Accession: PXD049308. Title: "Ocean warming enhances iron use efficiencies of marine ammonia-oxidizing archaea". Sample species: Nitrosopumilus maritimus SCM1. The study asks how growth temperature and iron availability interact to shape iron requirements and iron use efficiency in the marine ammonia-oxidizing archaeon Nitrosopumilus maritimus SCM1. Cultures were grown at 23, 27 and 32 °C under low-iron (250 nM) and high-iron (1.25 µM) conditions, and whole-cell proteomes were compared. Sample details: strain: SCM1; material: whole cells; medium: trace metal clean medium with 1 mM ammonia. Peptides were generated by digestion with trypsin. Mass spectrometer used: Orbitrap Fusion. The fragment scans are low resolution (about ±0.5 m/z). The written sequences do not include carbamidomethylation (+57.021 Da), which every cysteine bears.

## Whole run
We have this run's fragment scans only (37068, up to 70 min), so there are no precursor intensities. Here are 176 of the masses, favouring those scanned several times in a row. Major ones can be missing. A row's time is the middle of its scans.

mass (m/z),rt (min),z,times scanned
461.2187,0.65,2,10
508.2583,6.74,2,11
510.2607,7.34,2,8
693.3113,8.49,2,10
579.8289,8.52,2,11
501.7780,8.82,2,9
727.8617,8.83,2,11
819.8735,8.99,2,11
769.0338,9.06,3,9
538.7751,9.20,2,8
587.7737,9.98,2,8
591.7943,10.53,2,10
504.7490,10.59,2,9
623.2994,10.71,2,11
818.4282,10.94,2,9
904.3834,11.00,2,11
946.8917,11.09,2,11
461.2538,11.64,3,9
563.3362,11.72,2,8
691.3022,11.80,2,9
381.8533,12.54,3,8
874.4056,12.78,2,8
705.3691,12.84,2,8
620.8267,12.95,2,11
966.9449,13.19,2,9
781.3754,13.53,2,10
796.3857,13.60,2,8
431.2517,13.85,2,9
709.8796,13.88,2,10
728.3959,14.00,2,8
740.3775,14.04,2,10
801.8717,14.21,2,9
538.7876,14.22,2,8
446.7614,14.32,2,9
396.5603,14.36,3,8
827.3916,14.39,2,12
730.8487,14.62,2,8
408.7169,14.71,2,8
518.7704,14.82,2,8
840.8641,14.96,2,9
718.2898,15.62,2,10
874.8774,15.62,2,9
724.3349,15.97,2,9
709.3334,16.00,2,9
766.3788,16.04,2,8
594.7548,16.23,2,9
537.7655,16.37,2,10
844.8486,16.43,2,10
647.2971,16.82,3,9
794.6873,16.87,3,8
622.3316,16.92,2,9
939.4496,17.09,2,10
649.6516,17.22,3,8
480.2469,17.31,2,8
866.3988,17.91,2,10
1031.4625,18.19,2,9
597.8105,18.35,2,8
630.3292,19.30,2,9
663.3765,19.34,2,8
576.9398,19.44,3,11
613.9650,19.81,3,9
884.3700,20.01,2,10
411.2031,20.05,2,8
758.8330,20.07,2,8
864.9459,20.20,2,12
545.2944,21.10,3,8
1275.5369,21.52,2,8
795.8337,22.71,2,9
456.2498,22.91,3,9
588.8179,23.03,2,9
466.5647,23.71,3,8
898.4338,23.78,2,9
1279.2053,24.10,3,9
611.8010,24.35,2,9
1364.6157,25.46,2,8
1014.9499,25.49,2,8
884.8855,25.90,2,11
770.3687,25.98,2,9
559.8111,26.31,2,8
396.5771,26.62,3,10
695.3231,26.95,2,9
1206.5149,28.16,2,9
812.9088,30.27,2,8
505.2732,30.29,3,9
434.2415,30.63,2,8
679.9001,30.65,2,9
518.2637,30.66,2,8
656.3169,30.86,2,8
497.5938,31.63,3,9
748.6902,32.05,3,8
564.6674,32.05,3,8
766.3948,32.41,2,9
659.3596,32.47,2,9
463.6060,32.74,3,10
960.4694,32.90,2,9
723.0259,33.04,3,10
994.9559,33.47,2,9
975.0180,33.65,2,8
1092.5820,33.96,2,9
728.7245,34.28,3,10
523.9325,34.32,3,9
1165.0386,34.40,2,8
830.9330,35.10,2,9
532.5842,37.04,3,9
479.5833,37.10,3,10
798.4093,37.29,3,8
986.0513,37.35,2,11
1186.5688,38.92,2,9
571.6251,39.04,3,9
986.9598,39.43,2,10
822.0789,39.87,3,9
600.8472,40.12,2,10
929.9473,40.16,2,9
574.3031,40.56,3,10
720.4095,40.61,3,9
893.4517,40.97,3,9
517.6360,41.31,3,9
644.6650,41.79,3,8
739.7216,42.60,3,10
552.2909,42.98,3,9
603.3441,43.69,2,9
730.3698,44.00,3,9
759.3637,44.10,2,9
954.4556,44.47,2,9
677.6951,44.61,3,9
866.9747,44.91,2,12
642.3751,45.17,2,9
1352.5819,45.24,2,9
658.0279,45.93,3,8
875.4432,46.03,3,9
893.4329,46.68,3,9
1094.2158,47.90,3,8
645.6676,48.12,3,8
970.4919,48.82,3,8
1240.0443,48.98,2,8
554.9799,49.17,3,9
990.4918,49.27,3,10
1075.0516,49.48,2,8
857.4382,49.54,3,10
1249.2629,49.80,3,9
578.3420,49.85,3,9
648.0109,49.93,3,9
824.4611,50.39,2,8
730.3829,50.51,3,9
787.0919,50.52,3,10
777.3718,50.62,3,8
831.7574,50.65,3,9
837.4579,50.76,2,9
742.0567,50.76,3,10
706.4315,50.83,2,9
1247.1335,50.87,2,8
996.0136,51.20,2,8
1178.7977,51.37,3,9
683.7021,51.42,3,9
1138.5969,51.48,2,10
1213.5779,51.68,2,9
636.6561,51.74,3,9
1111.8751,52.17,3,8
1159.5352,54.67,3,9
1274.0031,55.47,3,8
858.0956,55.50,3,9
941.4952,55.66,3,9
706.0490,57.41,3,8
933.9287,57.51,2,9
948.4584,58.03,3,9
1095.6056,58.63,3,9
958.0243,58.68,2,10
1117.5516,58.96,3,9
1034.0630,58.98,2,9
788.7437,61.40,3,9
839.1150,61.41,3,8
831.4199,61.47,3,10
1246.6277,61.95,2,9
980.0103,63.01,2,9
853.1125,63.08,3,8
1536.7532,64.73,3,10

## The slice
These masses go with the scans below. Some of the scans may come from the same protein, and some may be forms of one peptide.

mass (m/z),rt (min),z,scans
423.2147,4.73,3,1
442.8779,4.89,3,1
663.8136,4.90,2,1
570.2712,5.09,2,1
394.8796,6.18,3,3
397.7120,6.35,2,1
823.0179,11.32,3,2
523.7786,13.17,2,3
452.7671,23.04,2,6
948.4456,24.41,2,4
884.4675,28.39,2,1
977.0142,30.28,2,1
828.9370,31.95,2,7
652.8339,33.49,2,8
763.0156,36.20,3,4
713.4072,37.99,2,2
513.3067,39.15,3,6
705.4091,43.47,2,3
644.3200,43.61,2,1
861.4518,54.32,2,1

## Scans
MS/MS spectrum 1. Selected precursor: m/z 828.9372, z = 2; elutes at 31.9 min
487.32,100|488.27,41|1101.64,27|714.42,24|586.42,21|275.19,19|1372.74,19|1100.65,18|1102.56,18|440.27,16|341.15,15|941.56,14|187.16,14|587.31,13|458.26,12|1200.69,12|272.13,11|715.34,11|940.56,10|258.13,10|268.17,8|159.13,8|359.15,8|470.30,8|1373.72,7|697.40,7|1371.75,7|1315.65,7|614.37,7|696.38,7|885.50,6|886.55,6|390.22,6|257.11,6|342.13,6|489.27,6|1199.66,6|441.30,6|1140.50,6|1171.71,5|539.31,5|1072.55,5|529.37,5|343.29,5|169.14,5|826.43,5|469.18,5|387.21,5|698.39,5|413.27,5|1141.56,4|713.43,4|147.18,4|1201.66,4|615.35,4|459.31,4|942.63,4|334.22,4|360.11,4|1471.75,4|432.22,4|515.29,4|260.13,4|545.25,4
Peak annotations: y1+ +K at 147.18, y2+ +Q at 275.19, y3+ +D at 390.22, y4+ +P at 487.32, y5+ +V at 586.42, y6+ +Q at 714.42, y8+ +LI at 940.56, y9+ +C at 1100.65, y10+ +V at 1199.66, y12+ +GD at 1371.75, b2+ +VS at 187.16, b5+ +VGD at 458.26, y2-H2O+ at 257.11, y4-H2O+ at 469.18, y4-NH3+ at 470.30, y6-H2O+ at 696.38, y6-NH3+ at 697.40, b2-H2O+ at 169.14, b3-H2O+ at 268.17, b5-H2O+ at 440.27, b6-H2O+ at 539.31, a2+ at 159.13, a6+ at 529.37, a3+ or y2-NH3+ at 258.13, b5-H2O+ 13C at 441.30, b5+ 13C at 459.31, y4+ 13C at 488.27, y6+ 13C at 715.34
Potential peptides:
* VSVGDVCLIQVPDQK - high

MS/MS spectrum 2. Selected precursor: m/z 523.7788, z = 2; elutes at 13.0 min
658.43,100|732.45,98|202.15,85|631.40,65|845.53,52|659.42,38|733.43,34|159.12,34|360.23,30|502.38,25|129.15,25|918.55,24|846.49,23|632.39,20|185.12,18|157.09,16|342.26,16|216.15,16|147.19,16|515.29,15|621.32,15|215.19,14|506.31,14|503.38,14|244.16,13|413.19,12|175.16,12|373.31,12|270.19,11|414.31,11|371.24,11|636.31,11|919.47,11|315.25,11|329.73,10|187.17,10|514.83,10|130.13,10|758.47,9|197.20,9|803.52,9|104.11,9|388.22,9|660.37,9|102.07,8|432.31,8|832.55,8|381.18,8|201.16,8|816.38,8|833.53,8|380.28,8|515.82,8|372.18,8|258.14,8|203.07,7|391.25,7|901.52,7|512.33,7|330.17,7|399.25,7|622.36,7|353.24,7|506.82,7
Peak annotations: y1+ +R at 175.16, y3+ +VV at 373.31, y4+ +E at 502.38, y5+ +E at 631.40, y6+ +T at 732.45, y7+ +L at 845.53, b2+ +SN at 202.15, b3+ +L at 315.25, y1-H2O+ at 157.09, b2-NH3+ at 185.12, b4-NH3+ at 399.25, p-H2O++ at 514.83, y5+ 13C at 632.39, y6+ 13C at 733.43, y7+ 13C at 846.49
Potential peptides:
* SNLTEEVVR - high

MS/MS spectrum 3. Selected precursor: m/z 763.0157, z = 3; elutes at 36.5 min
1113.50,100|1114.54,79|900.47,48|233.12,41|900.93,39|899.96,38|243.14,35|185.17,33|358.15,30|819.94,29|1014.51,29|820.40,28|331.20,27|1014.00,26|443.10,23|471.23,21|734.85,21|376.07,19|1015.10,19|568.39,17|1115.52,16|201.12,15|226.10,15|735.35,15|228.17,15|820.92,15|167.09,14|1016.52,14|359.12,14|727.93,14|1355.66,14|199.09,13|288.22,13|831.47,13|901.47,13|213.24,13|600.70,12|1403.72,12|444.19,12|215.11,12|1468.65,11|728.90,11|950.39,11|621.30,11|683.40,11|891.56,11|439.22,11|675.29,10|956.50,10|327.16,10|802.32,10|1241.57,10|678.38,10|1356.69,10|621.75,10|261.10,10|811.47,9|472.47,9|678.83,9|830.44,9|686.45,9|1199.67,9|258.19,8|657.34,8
Peak annotations: y3+ +YEK at 439.22, y4+ +E at 568.39, y5+ +D at 683.40, y6+ +F at 830.44, y8+ +AD at 1016.52, y9+ +P at 1113.50, y10+ +K at 1241.57, y10++ at 621.75, y11+ +N at 1355.66, y12+ +I at 1468.65, y12++ at 734.85, y14++ +GI at 819.94, y15++ +C at 899.96, y15+++ at 600.70, y16++ +L at 956.50, y17++ +D at 1014.00, b2+ +EM at 261.10, b3+ +D at 376.07, y2-H2O+ at 258.19, b2-H2O+ at 243.14, b3-H2O+ at 358.15, b4-H2O+ at 471.23, a2+ at 233.12, y11++ or a6+ at 678.38, y9+ 13C at 1114.54, y11+ 13C at 1356.69
Potential peptides:
* EMDLCGIINKPADFDEYEK - high

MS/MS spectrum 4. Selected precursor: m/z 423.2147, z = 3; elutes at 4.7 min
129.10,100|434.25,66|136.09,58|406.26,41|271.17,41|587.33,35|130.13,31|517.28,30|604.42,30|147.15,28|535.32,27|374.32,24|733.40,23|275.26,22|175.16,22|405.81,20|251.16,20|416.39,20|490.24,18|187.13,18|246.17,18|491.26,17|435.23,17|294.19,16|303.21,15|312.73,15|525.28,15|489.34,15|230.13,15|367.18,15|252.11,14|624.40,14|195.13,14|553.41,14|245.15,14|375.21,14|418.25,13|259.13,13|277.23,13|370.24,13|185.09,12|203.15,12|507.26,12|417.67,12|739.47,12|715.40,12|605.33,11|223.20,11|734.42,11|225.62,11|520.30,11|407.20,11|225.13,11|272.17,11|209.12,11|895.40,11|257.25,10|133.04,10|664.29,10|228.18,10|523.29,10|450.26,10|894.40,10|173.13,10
Peak annotations: y1+ +K at 147.15, y2+ +K at 275.26, y3+ +V at 374.32, y4+ +D at 489.34, y5+ +D at 604.42, y6+ +E at 733.40, y6++ at 367.18, b2+ +RN at 271.17, b3+ +Y at 434.25, b4+ +T at 535.32, b5+ +E at 664.29, b7+ +DD at 894.40, y2-H2O+ at 257.25, y5-NH3+ at 587.33, b4-H2O+ at 517.28, a3+ at 406.26, a4+ at 507.26, y1-H2O+ or a1+ at 129.10, y4++ or y6+++ at 245.15, Imm-Y at 136.09, b3+ 13C at 435.23, y5+ 13C at 605.33, y6+ 13C at 734.42
Potential peptides:
* RNYTEDDVKK - high

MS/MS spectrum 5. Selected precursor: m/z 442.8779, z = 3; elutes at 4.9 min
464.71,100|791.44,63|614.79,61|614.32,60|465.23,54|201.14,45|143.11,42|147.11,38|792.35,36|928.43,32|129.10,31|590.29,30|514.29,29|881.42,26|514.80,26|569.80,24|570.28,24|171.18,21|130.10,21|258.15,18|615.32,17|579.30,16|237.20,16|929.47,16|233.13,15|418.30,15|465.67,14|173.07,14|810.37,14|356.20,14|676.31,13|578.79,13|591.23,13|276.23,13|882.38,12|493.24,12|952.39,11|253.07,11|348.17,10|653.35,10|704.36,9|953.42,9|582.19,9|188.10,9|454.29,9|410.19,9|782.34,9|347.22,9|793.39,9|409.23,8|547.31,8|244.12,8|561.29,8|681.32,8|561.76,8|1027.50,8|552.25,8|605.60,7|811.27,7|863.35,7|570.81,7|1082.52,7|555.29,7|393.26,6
Peak annotations: y1+ +K at 147.11, y2+ +E at 276.23, y3+ +A at 347.22, y4+ +A at 418.30, y5+ +E at 547.31, y6+ +E at 676.31, y7+ +D at 791.44, y8+ +H at 928.43, y8++ at 464.71, y9+ +V at 1027.50, y9++ at 514.29, y10++ +E at 578.79, y11++ +A at 614.32, y11+++ at 410.19, b2+ +VA at 171.18, y1-H2O+ at 129.10, y2-H2O+ at 258.15, y11-H2O++ at 605.60, a2+ at 143.11, y7+ 13C at 792.35, y8+ 13C at 929.47
Potential peptides:
* VAEVHDEEAAEK - high

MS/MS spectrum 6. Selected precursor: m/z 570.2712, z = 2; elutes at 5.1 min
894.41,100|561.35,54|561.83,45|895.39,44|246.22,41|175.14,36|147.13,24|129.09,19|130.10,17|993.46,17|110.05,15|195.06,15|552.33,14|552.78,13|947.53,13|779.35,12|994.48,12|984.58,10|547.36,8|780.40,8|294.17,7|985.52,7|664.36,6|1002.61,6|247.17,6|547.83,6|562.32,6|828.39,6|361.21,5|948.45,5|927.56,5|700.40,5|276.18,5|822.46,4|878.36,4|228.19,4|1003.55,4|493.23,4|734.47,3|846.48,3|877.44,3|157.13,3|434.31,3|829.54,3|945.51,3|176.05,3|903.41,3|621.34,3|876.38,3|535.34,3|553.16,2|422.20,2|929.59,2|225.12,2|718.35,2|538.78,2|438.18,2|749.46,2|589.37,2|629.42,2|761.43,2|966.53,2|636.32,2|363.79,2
Against scan 4, the neutral mass is about 128.09 Da lighter. Recurring here: scan 4's b3+, b4+, b5+, b7+ and y1+. Shifted by that mass: that scan's y3+ to 246.22 (y2+ here), y4+ to 361.21 (y3+ here).
Peak annotations: y1+ +K at 147.13, y2+ +V at 246.22, y3+ +D at 361.21, b3+ +RNY at 434.31, b4+ +T at 535.34, b5+ +E at 664.36, b6+ +D at 779.35, b7+ +D at 894.41, b8+ +V at 993.46, y2-H2O+ at 228.19, y8-NH3+ at 966.53, b6-H2O+ at 761.43, b7-H2O+ at 876.38, b7-NH3+ at 877.44, a5+ at 636.32, y1-H2O+ or a1+ at 129.09, p-H2O++ at 561.35, b6+ 13C at 780.40, b7+ 13C at 895.39, b8+ 13C at 994.48
Potential peptides:
* RNYTEDDVK - high

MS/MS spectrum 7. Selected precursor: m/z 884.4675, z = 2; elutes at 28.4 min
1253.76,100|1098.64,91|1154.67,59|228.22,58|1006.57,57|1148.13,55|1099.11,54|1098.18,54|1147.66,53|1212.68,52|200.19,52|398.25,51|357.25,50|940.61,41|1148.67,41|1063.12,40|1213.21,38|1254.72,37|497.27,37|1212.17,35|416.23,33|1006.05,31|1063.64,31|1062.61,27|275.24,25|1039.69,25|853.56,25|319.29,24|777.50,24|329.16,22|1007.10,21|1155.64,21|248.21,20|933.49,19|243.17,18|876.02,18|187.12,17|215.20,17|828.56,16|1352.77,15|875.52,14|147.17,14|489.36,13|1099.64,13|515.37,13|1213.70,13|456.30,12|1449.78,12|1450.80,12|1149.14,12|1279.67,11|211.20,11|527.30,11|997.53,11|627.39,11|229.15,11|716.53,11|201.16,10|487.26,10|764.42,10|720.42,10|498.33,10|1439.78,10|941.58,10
Peak annotations: y1+ +K at 147.17, y2+ +T at 248.21, y3+ +A at 319.29, y5+ +GI at 489.36, y7+ +NL at 716.53, y8+ +H at 853.56, y9+ +S at 940.61, y10+ +V at 1039.69, y11+ +D at 1154.67, y12+ +V at 1253.76, y12++ at 627.39, y13+ +V at 1352.77, y14+ +S at 1439.78, y14++ at 720.42, y15++ +N at 777.50, b2+ +DV at 215.20, b3+ +N at 329.16, b4+ +S at 416.23, b5+ +V at 515.37, b8+ +VDV at 828.56, b12+ at 1279.67, b14+ +GI at 1449.78, b4-H2O+ at 398.25, b5-H2O+ at 497.27, a2+ at 187.12, a5+ at 487.26, p-H2O++ at 875.52, y9+ 13C at 941.58, y11+ 13C at 1155.64, y12+ 13C at 1254.72, b14+ 13C at 1450.80
Potential peptides:
* DVNSVVDVSHNLGIATK - high

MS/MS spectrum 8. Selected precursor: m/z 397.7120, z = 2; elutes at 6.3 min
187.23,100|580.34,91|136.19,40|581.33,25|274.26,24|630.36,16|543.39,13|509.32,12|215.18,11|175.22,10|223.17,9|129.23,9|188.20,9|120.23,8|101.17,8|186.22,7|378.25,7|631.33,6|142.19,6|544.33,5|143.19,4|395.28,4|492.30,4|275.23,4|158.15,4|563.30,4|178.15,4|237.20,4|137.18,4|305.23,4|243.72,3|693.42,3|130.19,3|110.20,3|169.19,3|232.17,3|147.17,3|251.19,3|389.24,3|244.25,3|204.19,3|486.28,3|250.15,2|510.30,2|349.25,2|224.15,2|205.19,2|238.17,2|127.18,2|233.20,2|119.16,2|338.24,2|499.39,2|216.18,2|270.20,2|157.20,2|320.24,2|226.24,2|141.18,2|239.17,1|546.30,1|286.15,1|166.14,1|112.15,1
Peak annotations: y1+ +R at 175.22, y2+ +G at 232.17, y3+ +Y at 395.28, y4+ +N at 509.32, y5+ +A at 580.34, y6+ +I at 693.42, b2+ +TI at 215.18, y1-NH3+ at 158.15, y3-NH3+ at 378.25, y4-NH3+ at 492.30, a2+ at 187.23, Imm-Y at 136.19, y4+ 13C at 510.30, y5+ 13C at 581.33
Potential peptides:
* TIANYGR - high

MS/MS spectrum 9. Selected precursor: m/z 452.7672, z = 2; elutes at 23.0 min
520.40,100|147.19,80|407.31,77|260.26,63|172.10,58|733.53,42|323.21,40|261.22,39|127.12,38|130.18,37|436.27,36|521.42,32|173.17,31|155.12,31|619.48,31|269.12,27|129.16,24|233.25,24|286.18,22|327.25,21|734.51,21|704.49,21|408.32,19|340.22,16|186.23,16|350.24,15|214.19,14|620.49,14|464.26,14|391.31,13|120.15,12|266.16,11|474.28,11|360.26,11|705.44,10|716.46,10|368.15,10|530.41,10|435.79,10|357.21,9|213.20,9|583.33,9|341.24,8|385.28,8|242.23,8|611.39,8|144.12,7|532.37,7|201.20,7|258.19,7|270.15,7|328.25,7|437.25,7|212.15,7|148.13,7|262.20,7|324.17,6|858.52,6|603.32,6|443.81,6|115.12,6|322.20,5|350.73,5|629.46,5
Peak annotations: y1+ +K at 147.19, y2+ +I at 260.26, y3+ +F at 407.31, y4+ +L at 520.40, y5+ +V at 619.48, y6+ +N at 733.53, b2+ +GN at 172.10, b3+ +N at 286.18, b4+ +V at 385.28, y1-H2O+ at 129.16, y1-NH3+ at 130.18, y2-H2O+ at 242.23, y6-NH3+ at 716.46, b2-NH3+ at 155.12, b3-NH3+ at 269.12, b4-NH3+ at 368.15, a2+ at 144.12, a3+ at 258.19, a4+ at 357.21, p-H2O++ at 443.81, Imm-F at 120.15, y3+ 13C at 408.32, y4+ 13C at 521.42, y5+ 13C at 620.49, y6+ 13C at 734.51
Potential peptides:
* GNNVLFIK - high

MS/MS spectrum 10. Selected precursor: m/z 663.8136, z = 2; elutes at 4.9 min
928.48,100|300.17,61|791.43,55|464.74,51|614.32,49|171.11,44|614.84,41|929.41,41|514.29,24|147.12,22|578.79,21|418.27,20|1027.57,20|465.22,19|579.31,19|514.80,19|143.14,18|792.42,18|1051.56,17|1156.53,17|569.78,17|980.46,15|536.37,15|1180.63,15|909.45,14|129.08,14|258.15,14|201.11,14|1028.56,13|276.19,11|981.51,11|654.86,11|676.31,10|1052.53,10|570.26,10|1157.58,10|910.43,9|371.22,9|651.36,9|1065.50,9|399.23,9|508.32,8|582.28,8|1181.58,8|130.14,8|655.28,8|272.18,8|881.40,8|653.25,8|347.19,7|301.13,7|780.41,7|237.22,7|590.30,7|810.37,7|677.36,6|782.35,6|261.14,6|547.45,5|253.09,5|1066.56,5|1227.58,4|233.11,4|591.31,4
The same neutral mass as scan 5, in a different charge state and at about the same time. Shared peaks include that scan's y6+, y7+, y8+, y8++, y9+, y9++, y10++ and y11++.
Peak annotations: y1+ +K at 147.12, y2+ +E at 276.19, y3+ +A at 347.19, y4+ +A at 418.27, y5+ +E at 547.45, y6+ +E at 676.31, y7+ +D at 791.43, y8+ +H at 928.48, y8++ at 464.74, y9+ +V at 1027.57, y9++ at 514.29, y10+ +E at 1156.53, y10++ at 578.79, y11+ +A at 1227.58, y11++ at 614.32, b2+ +VA at 171.11, b3+ +E at 300.17, b4+ +V at 399.23, b5+ +H at 536.37, b6+ +D at 651.36, b7+ +E at 780.41, b8+ +E at 909.45, b9+ +A at 980.46, b10+ +A at 1051.56, b11+ +E at 1180.63, y1-H2O+ at 129.08, y2-H2O+ at 258.15, a2+ at 143.14, a3+ at 272.18, a4+ at 371.22, a5+ at 508.32, a8+ at 881.40, p-H2O++ at 654.86, y6+ 13C at 677.36, y7+ 13C at 792.42, y8+ 13C at 929.41, b9+ 13C at 981.51, y9+ 13C at 1028.56, b10+ 13C at 1052.53, y10+ 13C at 1157.58, b11+ 13C at 1181.58
Potential peptides:
* VAEVHDEEAAEK - high

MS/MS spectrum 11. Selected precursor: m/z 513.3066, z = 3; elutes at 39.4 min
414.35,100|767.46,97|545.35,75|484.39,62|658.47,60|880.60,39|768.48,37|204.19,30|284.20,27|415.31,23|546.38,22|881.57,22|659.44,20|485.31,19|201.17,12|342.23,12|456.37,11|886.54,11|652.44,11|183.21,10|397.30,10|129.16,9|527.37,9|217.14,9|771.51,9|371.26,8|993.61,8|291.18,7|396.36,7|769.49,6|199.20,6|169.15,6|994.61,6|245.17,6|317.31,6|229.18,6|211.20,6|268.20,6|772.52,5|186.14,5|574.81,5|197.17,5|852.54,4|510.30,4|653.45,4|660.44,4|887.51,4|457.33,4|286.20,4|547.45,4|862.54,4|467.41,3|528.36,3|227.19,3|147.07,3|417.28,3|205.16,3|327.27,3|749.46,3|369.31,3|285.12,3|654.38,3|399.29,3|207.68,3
Peak annotations: y1+ +K at 147.07, y2+ +G at 204.19, y3+ +I at 317.31, y4+ +P at 414.35, y4++ at 207.68, y5+ +M at 545.35, y6+ +I at 658.47, y7+ +I at 771.51, y8+ +D at 886.54, b3+ +KIE at 371.26, b4+ +I at 484.39, b5++ +P at 291.18, b6+ +A at 652.44, b7+ +D at 767.46, b8+ +I at 880.60, b9+ +I at 993.61, y1-H2O+ at 129.16, y4-H2O+ at 396.36, y4-NH3+ at 397.30, y5-H2O+ at 527.37, b4-NH3+ at 467.41, b7-H2O+ at 749.46, b8-H2O+ at 862.54, a4+ at 456.37, y4+ 13C at 415.31, b4+ 13C at 485.31, y5+ 13C at 546.38, b6+ 13C at 653.45, y6+ 13C at 659.44, b7+ 13C at 768.48, y7+ 13C at 772.52, b8+ 13C at 881.57, y8+ 13C at 887.51, b9+ 13C at 994.61
Potential peptides:
* KIEIPADIIMPIGK - high

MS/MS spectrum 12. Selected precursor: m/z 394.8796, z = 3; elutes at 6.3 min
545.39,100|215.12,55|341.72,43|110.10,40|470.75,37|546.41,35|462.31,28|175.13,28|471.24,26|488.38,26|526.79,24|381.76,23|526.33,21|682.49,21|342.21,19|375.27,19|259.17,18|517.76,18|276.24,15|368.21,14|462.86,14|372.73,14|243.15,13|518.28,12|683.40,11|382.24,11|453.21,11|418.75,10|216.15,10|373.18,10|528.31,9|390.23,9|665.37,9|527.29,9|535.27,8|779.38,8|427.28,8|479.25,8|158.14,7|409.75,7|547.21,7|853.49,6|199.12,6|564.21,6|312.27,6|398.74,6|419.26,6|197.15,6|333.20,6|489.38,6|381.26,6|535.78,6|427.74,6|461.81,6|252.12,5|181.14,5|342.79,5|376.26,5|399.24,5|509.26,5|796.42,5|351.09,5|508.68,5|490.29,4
Peak annotations: y1+ +R at 175.13, y2+ +T at 276.24, y3+ +V at 375.27, y4+ +L at 488.38, y5+ +G at 545.39, y6+ +H at 682.49, y6++ at 341.72, y7+ +N at 796.42, y7++ at 398.74, y8+ +G at 853.49, y8++ at 427.28, y9++ +S at 470.75, y10++ +E at 535.27, b2+ +LE at 243.15, y1-NH3+ at 158.14, y2-NH3+ at 259.17, y5-NH3+ at 528.31, y6-NH3+ at 665.37, y9-H2O++ at 461.81, y10-H2O++ at 526.33, b3-H2O+ at 312.27, a2+ at 215.12, Imm-H at 110.10, y3+ 13C at 376.26, y4+ 13C at 489.38, y5+ 13C at 546.41, y6+ 13C at 683.40
Potential peptides:
* LESGNHGLVTR - high

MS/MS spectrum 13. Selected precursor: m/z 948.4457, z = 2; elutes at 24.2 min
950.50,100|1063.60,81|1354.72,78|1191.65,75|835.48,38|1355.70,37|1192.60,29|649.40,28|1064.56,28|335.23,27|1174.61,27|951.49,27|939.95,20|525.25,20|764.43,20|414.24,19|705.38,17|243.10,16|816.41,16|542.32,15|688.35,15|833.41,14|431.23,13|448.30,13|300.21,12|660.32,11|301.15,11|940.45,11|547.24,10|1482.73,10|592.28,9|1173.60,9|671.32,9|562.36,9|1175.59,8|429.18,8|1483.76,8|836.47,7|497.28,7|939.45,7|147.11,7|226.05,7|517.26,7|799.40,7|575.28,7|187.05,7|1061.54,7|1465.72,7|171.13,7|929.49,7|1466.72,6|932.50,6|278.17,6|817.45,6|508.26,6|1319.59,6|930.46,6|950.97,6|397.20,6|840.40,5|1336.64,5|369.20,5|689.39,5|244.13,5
Peak annotations: y1+ +K at 147.11, y2+ +M at 278.17, y3+ +G at 335.23, y4+ +L at 448.30, y5+ +N at 562.36, y6+ +S at 649.40, y7+ +D at 764.43, y8+ +A at 835.48, y9+ +D at 950.50, y10+ +I at 1063.60, y11+ +Q at 1191.65, y12+ +Y at 1354.72, y13+ +Q at 1482.73, b2+ +IG at 171.13, b3+ +E at 300.21, b4+ +N at 414.24, b5+ +Q at 542.32, b6+ +Y at 705.38, b7+ +Q at 833.41, b9+ +ID at 1061.54, y4-NH3+ at 431.23, y9-H2O+ at 932.50, y11-H2O+ at 1173.60, y11-NH3+ at 1174.61, y12-H2O+ at 1336.64, y13-NH3+ at 1465.72, b4-NH3+ at 397.20, b5-NH3+ at 525.25, b6-NH3+ at 688.35, b7-NH3+ at 816.41, b8-NH3+ at 929.49, p-H2O++ at 939.45, b6-NH3+ 13C at 689.39, y8+ 13C at 836.47, y10+ 13C at 1064.56, y11-NH3+ 13C at 1175.59, y11+ 13C at 1192.60, y12+ 13C at 1355.70, y13-NH3+ 13C at 1466.72, y13+ 13C at 1483.76
Potential peptides:
* IGENQYQIDADSNLGMK - high

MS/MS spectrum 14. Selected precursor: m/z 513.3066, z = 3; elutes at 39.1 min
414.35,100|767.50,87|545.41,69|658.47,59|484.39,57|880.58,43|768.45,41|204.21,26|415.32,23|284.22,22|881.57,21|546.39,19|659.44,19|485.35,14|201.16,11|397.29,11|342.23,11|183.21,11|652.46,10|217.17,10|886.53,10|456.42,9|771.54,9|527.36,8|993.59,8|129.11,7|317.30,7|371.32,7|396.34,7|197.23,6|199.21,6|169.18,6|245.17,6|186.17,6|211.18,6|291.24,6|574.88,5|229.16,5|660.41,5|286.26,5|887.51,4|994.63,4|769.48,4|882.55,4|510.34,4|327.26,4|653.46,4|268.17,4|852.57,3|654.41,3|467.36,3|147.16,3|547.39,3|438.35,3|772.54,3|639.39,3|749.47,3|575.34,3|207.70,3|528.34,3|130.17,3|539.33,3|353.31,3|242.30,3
The same precursor as scan 11 and at about the same time. Shared peaks include that scan's y2+, y3+, y4+, y4++, y5+, y6+, y7+ and y8+.
Peak annotations: y1+ +K at 147.16, y2+ +G at 204.21, y3+ +I at 317.30, y4+ +P at 414.35, y4++ at 207.70, y5+ +M at 545.41, y6+ +I at 658.47, y7+ +I at 771.54, y8+ +D at 886.53, b2+ +KI at 242.30, b3+ +E at 371.32, b4+ +I at 484.39, b5++ +P at 291.24, b6+ +A at 652.46, b7+ +D at 767.50, b8+ +I at 880.58, b9+ +I at 993.59, y4-H2O+ at 396.34, y4-NH3+ at 397.29, y5-H2O+ at 527.36, b3-H2O+ at 353.31, b4-NH3+ at 467.36, b7-H2O+ at 749.47, a4+ at 456.42, y4+ 13C at 415.32, b4+ 13C at 485.35, y5+ 13C at 546.39, b6+ 13C at 653.46, y6+ 13C at 659.44, b7+ 13C at 768.45, y7+ 13C at 772.54, b8+ 13C at 881.57, y8+ 13C at 887.51, b9+ 13C at 994.63
Potential peptides:
* KIEIPADIIMPIGK - high

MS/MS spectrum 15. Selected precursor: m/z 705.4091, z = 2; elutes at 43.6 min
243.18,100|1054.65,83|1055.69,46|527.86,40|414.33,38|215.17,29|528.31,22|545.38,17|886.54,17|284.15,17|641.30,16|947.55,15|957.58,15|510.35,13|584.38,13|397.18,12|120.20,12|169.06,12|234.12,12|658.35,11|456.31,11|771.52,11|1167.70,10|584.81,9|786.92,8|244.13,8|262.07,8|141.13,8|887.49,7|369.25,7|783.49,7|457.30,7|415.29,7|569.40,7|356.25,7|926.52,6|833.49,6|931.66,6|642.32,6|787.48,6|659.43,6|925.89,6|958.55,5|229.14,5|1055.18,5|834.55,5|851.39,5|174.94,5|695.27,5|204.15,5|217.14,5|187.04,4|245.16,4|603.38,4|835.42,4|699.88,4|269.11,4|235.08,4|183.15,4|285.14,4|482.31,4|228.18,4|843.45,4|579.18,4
Against scan 11, the neutral mass is about 128.09 Da lighter. Recurring here: that scan's y2+, y4+, y5+, y6+, y7+ and y8+. Moved by the same mass: that scan's b3+ to 243.18 (b2+ here), b4+ to 356.25 (b3+ here).
Peak annotations: y2+ +GK at 204.15, y4+ +PI at 414.33, y5+ +M at 545.38, y6+ +I at 658.35, y7+ +I at 771.52, y8+ +D at 886.54, y9+ +A at 957.58, y10+ +P at 1054.65, y10++ at 527.86, y11+ +I at 1167.70, y11++ at 584.38, b2+ +IE at 243.18, b3+ +I at 356.25, a2+ at 215.17, y4+ 13C at 415.29, y6+ 13C at 659.43, y8+ 13C at 887.49, y9+ 13C at 958.55
Potential peptides:
* IEIPADIIMPIGK - high

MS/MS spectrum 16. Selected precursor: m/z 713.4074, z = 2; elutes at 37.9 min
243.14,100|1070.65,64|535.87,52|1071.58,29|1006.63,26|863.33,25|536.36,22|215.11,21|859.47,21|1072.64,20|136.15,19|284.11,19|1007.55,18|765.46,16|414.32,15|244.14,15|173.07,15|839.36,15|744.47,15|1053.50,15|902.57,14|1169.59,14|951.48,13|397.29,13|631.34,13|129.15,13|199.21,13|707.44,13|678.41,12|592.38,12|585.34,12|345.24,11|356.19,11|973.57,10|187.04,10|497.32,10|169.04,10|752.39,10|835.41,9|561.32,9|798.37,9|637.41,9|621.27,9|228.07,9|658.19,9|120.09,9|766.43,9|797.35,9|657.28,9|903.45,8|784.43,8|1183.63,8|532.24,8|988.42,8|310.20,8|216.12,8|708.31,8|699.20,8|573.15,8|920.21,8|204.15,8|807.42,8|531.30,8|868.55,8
Compared with scan 15, the neutral mass is about 16.00 Da heavier. Recurring here: that scan's b2+, b3+, y2+ and y4+. Moved by the same mass, divided by the ion's charge: scan 15's y5+ to 561.32, y8+ to 902.57, y9+ to 973.57, y10+ to 1070.65, y10++ to 535.87.
Peak annotations: y2+ +GK at 204.15, y4+ +PI at 414.32, y5+ +M[+15.9949] at 561.32, y8+ +DII at 902.57, y9+ +A at 973.57, y10+ +P at 1070.65, y10++ at 535.87, y11+ +I at 1183.63, y11++ at 592.38, b2+ +IE at 243.14, b3+ +I at 356.19, b7+ at 752.39, y1-H2O+ at 129.15, y4-NH3+ at 397.29, b6-H2O+ at 621.27, a2+ at 215.11, y8+ 13C at 903.45, y10+ 13C at 1071.58
Potential peptides:
* IEIPADIIM[+15.9949]PIGK - high

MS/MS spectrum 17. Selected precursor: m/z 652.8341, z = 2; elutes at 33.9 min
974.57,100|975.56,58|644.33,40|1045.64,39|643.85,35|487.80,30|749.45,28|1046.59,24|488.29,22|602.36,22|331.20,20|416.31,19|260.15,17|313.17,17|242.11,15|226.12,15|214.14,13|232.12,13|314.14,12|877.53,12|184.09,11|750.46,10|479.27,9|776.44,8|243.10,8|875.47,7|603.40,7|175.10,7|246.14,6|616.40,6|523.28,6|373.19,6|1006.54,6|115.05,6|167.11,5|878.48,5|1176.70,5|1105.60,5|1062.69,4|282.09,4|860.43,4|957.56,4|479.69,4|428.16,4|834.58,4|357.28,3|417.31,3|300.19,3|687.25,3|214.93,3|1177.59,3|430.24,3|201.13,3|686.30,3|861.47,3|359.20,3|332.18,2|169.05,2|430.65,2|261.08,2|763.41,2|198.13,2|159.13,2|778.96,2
Peak annotations: y1+ +R at 175.10, y2+ +A at 246.14, y3+ +I at 359.20, y4+ +G at 416.31, y5+ +W at 602.36, y6+ +F at 749.45, y7+ +Q at 877.53, y8+ +P at 974.57, y8++ at 487.80, y9+ +A at 1045.64, y10+ +M at 1176.70, b2+ +QM at 260.15, b3+ +A at 331.20, b4+ +P at 428.16, y7-NH3+ at 860.43, y8-NH3+ at 957.56, b2-H2O+ at 242.11, b3-H2O+ at 313.17, b6-NH3+ at 686.30, a2+ at 232.12, p-H2O++ at 643.85, Imm-W at 159.13, y4+ 13C at 417.31, y5+ 13C at 603.40, y6+ 13C at 750.46, y7+ 13C at 878.48, y8+ 13C at 975.56, y9+ 13C at 1046.59, y10+ 13C at 1177.59
Potential peptides:
* QMAPQFWGIAR - high

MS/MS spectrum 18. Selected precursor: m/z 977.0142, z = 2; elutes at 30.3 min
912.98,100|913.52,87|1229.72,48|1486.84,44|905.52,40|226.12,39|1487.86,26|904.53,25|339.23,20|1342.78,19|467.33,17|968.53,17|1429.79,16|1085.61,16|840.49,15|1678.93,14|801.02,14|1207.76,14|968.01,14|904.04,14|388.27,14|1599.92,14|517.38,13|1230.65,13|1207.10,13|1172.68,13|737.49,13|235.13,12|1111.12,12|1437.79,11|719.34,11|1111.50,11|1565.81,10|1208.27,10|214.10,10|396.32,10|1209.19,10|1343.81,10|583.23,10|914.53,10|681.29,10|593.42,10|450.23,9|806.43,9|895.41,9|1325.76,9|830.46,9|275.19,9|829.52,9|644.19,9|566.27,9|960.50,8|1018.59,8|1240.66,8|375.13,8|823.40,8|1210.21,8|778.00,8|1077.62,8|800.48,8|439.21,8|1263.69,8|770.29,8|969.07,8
Peak annotations: y2+ +QK at 275.19, y3+ +I at 388.27, y4+ +E at 517.38, y7+ +HFL at 914.53, y9+ +GN at 1085.61, y10+ +S at 1172.68, y11+ +G at 1229.72, y12+ +L at 1342.78, y13+ +S at 1429.79, y14+ +G at 1486.84, y15+ +L at 1599.92, y15++ at 800.48, y17++ +PQ at 912.98, b3+ +GAP at 226.12, b5+ +QL at 467.33, b16+ at 1565.81, b17+ +I at 1678.93, y12-NH3+ at 1325.76, b5-NH3+ at 450.23, b7-H2O+ at 593.42, a5+ at 439.21, b18++ or y17-H2O++ at 904.04, p-H2O++ at 968.01, y11+ 13C at 1230.65, y12+ 13C at 1343.81, y14+ 13C at 1487.86
Potential peptides:
* GAPQLGSLGSGNHFLEIQK - high

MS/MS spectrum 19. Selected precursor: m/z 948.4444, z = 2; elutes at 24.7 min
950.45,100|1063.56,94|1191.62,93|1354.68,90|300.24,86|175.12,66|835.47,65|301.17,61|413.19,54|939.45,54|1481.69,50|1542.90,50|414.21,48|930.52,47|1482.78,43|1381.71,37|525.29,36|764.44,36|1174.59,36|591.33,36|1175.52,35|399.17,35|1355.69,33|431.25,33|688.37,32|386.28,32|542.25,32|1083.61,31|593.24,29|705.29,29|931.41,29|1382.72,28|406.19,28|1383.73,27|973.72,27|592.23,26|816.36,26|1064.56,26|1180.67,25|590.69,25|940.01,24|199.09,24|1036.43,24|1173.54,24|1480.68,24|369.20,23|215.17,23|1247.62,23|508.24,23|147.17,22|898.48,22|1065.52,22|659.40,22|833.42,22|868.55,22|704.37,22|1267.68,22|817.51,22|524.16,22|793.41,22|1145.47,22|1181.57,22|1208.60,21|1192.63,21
Same precursor as scan 13. The peaks in common include scan 13's y1+, y7+, y8+, y9+, y10+, y11+, y12+ and y13+.
Peak annotations: y1+ +K at 147.17, y7+ at 764.44, y8+ +A at 835.47, y9+ +D at 950.45, y10+ +I at 1063.56, y11+ +Q at 1191.62, y12+ +Y at 1354.68, y13+ +Q at 1482.78, b3+ +IGE at 300.24, b5+ +NQ at 542.25, b6+ +Y at 705.29, b7+ +Q at 833.42, b11+ at 1247.62, y4-NH3+ at 431.25, y11-H2O+ at 1173.54, b5-NH3+ at 525.29, b6-NH3+ at 688.37, b7-NH3+ at 816.36, a4+ at 386.28, p-H2O++ at 939.45, y10+ 13C at 1064.56, y11+ 13C at 1192.63, y12+ 13C at 1355.69
Potential peptides:
* IGENQYQIDADSNLGMK - high

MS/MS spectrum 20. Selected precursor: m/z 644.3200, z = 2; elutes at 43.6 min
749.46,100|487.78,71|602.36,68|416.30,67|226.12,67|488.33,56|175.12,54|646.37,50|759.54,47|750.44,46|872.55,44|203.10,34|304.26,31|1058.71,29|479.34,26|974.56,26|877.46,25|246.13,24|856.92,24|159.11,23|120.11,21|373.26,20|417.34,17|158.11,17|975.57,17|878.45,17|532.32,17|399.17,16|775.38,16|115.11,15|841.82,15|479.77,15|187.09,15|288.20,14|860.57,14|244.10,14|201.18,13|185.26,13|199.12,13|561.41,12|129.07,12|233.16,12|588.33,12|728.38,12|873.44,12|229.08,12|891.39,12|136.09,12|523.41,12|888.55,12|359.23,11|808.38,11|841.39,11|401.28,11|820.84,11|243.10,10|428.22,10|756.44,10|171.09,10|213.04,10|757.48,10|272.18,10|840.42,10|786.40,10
Compared with scan 17, this peptide measures about 17.03 Da lighter. Recurring here: that scan's y2+, y3+, y4+, y5+, y6+, y7+, y8+ and y8++. Shifted by that mass: scan 17's b2+ to 243.10.
Peak annotations: y1+ +R at 175.12, y2+ +A at 246.13, y3+ +I at 359.23, y4+ +G at 416.30, y5+ +W at 602.36, y6+ +F at 749.46, y7+ +Q at 877.46, y8+ +P at 974.56, y8++ at 487.78, y9++ +A at 523.41, b2+ +[-17.0265]-QM at 243.10, y1-NH3+ at 158.11, b2-NH3+ at 226.12, Imm-F at 120.11, Imm-W at 159.11, y4+ 13C at 417.34, y6+ 13C at 750.44, y7+ 13C at 878.45, y8+ 13C at 975.57
Potential peptides:
* [-17.0265]-QMAPQFWGIAR - high

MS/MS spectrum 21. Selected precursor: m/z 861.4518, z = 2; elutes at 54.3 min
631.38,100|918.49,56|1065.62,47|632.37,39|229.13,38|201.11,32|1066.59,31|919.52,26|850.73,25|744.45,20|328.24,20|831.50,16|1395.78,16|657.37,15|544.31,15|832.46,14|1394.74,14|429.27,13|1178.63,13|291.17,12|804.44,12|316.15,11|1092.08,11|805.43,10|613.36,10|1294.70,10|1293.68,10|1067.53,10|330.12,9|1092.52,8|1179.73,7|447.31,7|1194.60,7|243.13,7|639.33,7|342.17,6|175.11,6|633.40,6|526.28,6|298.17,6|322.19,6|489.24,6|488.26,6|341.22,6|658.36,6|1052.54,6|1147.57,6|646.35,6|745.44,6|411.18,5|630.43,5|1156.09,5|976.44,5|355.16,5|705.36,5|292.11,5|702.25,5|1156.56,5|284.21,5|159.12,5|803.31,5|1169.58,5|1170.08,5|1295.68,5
Peak annotations: y3+ +GSK at 291.17, y5+ +GV at 447.31, y7+ +PS at 631.38, y8+ +I at 744.45, y9+ +S at 831.50, y10+ +S at 918.49, y11+ +F at 1065.62, y12+ +L at 1178.63, y13+ +D at 1293.68, y14+ +T at 1394.74, b2+ +DL at 229.13, b3+ +V at 328.24, b4+ +T at 429.27, b5+ +D at 544.31, b6+ +L at 657.37, b7+ +F at 804.44, y7-H2O+ at 613.36, b4-H2O+ at 411.18, b5-H2O+ at 526.28, b6-H2O+ at 639.33, a2+ at 201.11, y7+ 13C at 632.37, b6+ 13C at 658.36, y8+ 13C at 745.44, y10+ 13C at 919.52, y11+ 13C at 1066.59, y12+ 13C at 1179.73, y13+ 13C at 1294.70
Potential peptides:
* DLVTDLFSSIPSGVGSK - high

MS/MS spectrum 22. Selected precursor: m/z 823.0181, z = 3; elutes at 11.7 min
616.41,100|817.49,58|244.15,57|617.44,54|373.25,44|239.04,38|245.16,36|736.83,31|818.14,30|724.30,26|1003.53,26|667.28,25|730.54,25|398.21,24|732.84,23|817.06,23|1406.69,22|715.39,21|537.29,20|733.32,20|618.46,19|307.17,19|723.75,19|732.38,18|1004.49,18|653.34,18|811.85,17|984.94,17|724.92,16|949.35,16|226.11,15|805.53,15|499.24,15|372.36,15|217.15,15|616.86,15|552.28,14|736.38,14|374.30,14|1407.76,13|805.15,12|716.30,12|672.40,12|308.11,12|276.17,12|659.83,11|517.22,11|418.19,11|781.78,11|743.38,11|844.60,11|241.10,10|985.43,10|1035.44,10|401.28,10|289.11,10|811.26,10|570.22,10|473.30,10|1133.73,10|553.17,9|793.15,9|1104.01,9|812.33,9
Peak annotations: no ion series assigned
Potential peptides: unknown

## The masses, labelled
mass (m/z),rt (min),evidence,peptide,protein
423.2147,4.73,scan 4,RNYTEDDVKK,rtcB
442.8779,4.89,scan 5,VAEVHDEEAAEK,rtcB
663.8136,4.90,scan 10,VAEVHDEEAAEK,rtcB
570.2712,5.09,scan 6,RNYTEDDVK,rtcB
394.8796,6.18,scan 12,LESGNHGLVTR,rps4e
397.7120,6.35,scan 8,TIANYGR,Like-Sm ribonucleoprotein core (A9A125)
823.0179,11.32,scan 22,unlabelled,-
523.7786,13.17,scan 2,SNLTEEVVR,rtcB
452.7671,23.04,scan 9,GNNVLFIK,Like-Sm ribonucleoprotein core (A9A125)
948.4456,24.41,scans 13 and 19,IGENQYQIDADSNLGMK,rtcB
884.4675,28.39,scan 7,DVNSVVDVSHNLGIATK,rtcB
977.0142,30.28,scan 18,GAPQLGSLGSGNHFLEIQK,rtcB
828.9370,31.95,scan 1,VSVGDVCLIQVPDQK,rps4e
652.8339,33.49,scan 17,QMAPQFWGIAR,rps4e
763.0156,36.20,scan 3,EMDLCGIINKPADFDEYEK,Response regulator receiver protein (A9A1G5)
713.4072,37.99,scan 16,IEIPADIIM[+15.9949]PIGK,rps4e
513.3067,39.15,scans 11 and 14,KIEIPADIIMPIGK,rps4e
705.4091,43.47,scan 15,IEIPADIIMPIGK,rps4e
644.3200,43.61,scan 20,[-17.0265]-QMAPQFWGIAR,rps4e
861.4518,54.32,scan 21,DLVTDLFSSIPSGVGSK,rtcB

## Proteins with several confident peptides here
- Scans 1, 11, 12, 14, 15, 16, 17 and 20: 5 peptides of Small ribosomal subunit protein eS4 (rps4e, A9A5I3). These scans cover residues 13-23, 154-168, 175-185 and 217-230 of its 238 residues.
- Scans 2, 4, 5, 6, 7, 10, 13, 18, 19 and 21: 8 peptides of tRNA-splicing ligase RtcB (rtcB, A9A3T7). These scans cover residues 9-25, 107-115, 120-136, 193-223, 418-427 and 454-470 of its 482 residues.
- Scans 8 and 9: 2 peptides of Like-Sm ribonucleoprotein core (Nmar_0086, A9A125). These scans cover residues 58-64 and 69-76 of its 81 residues.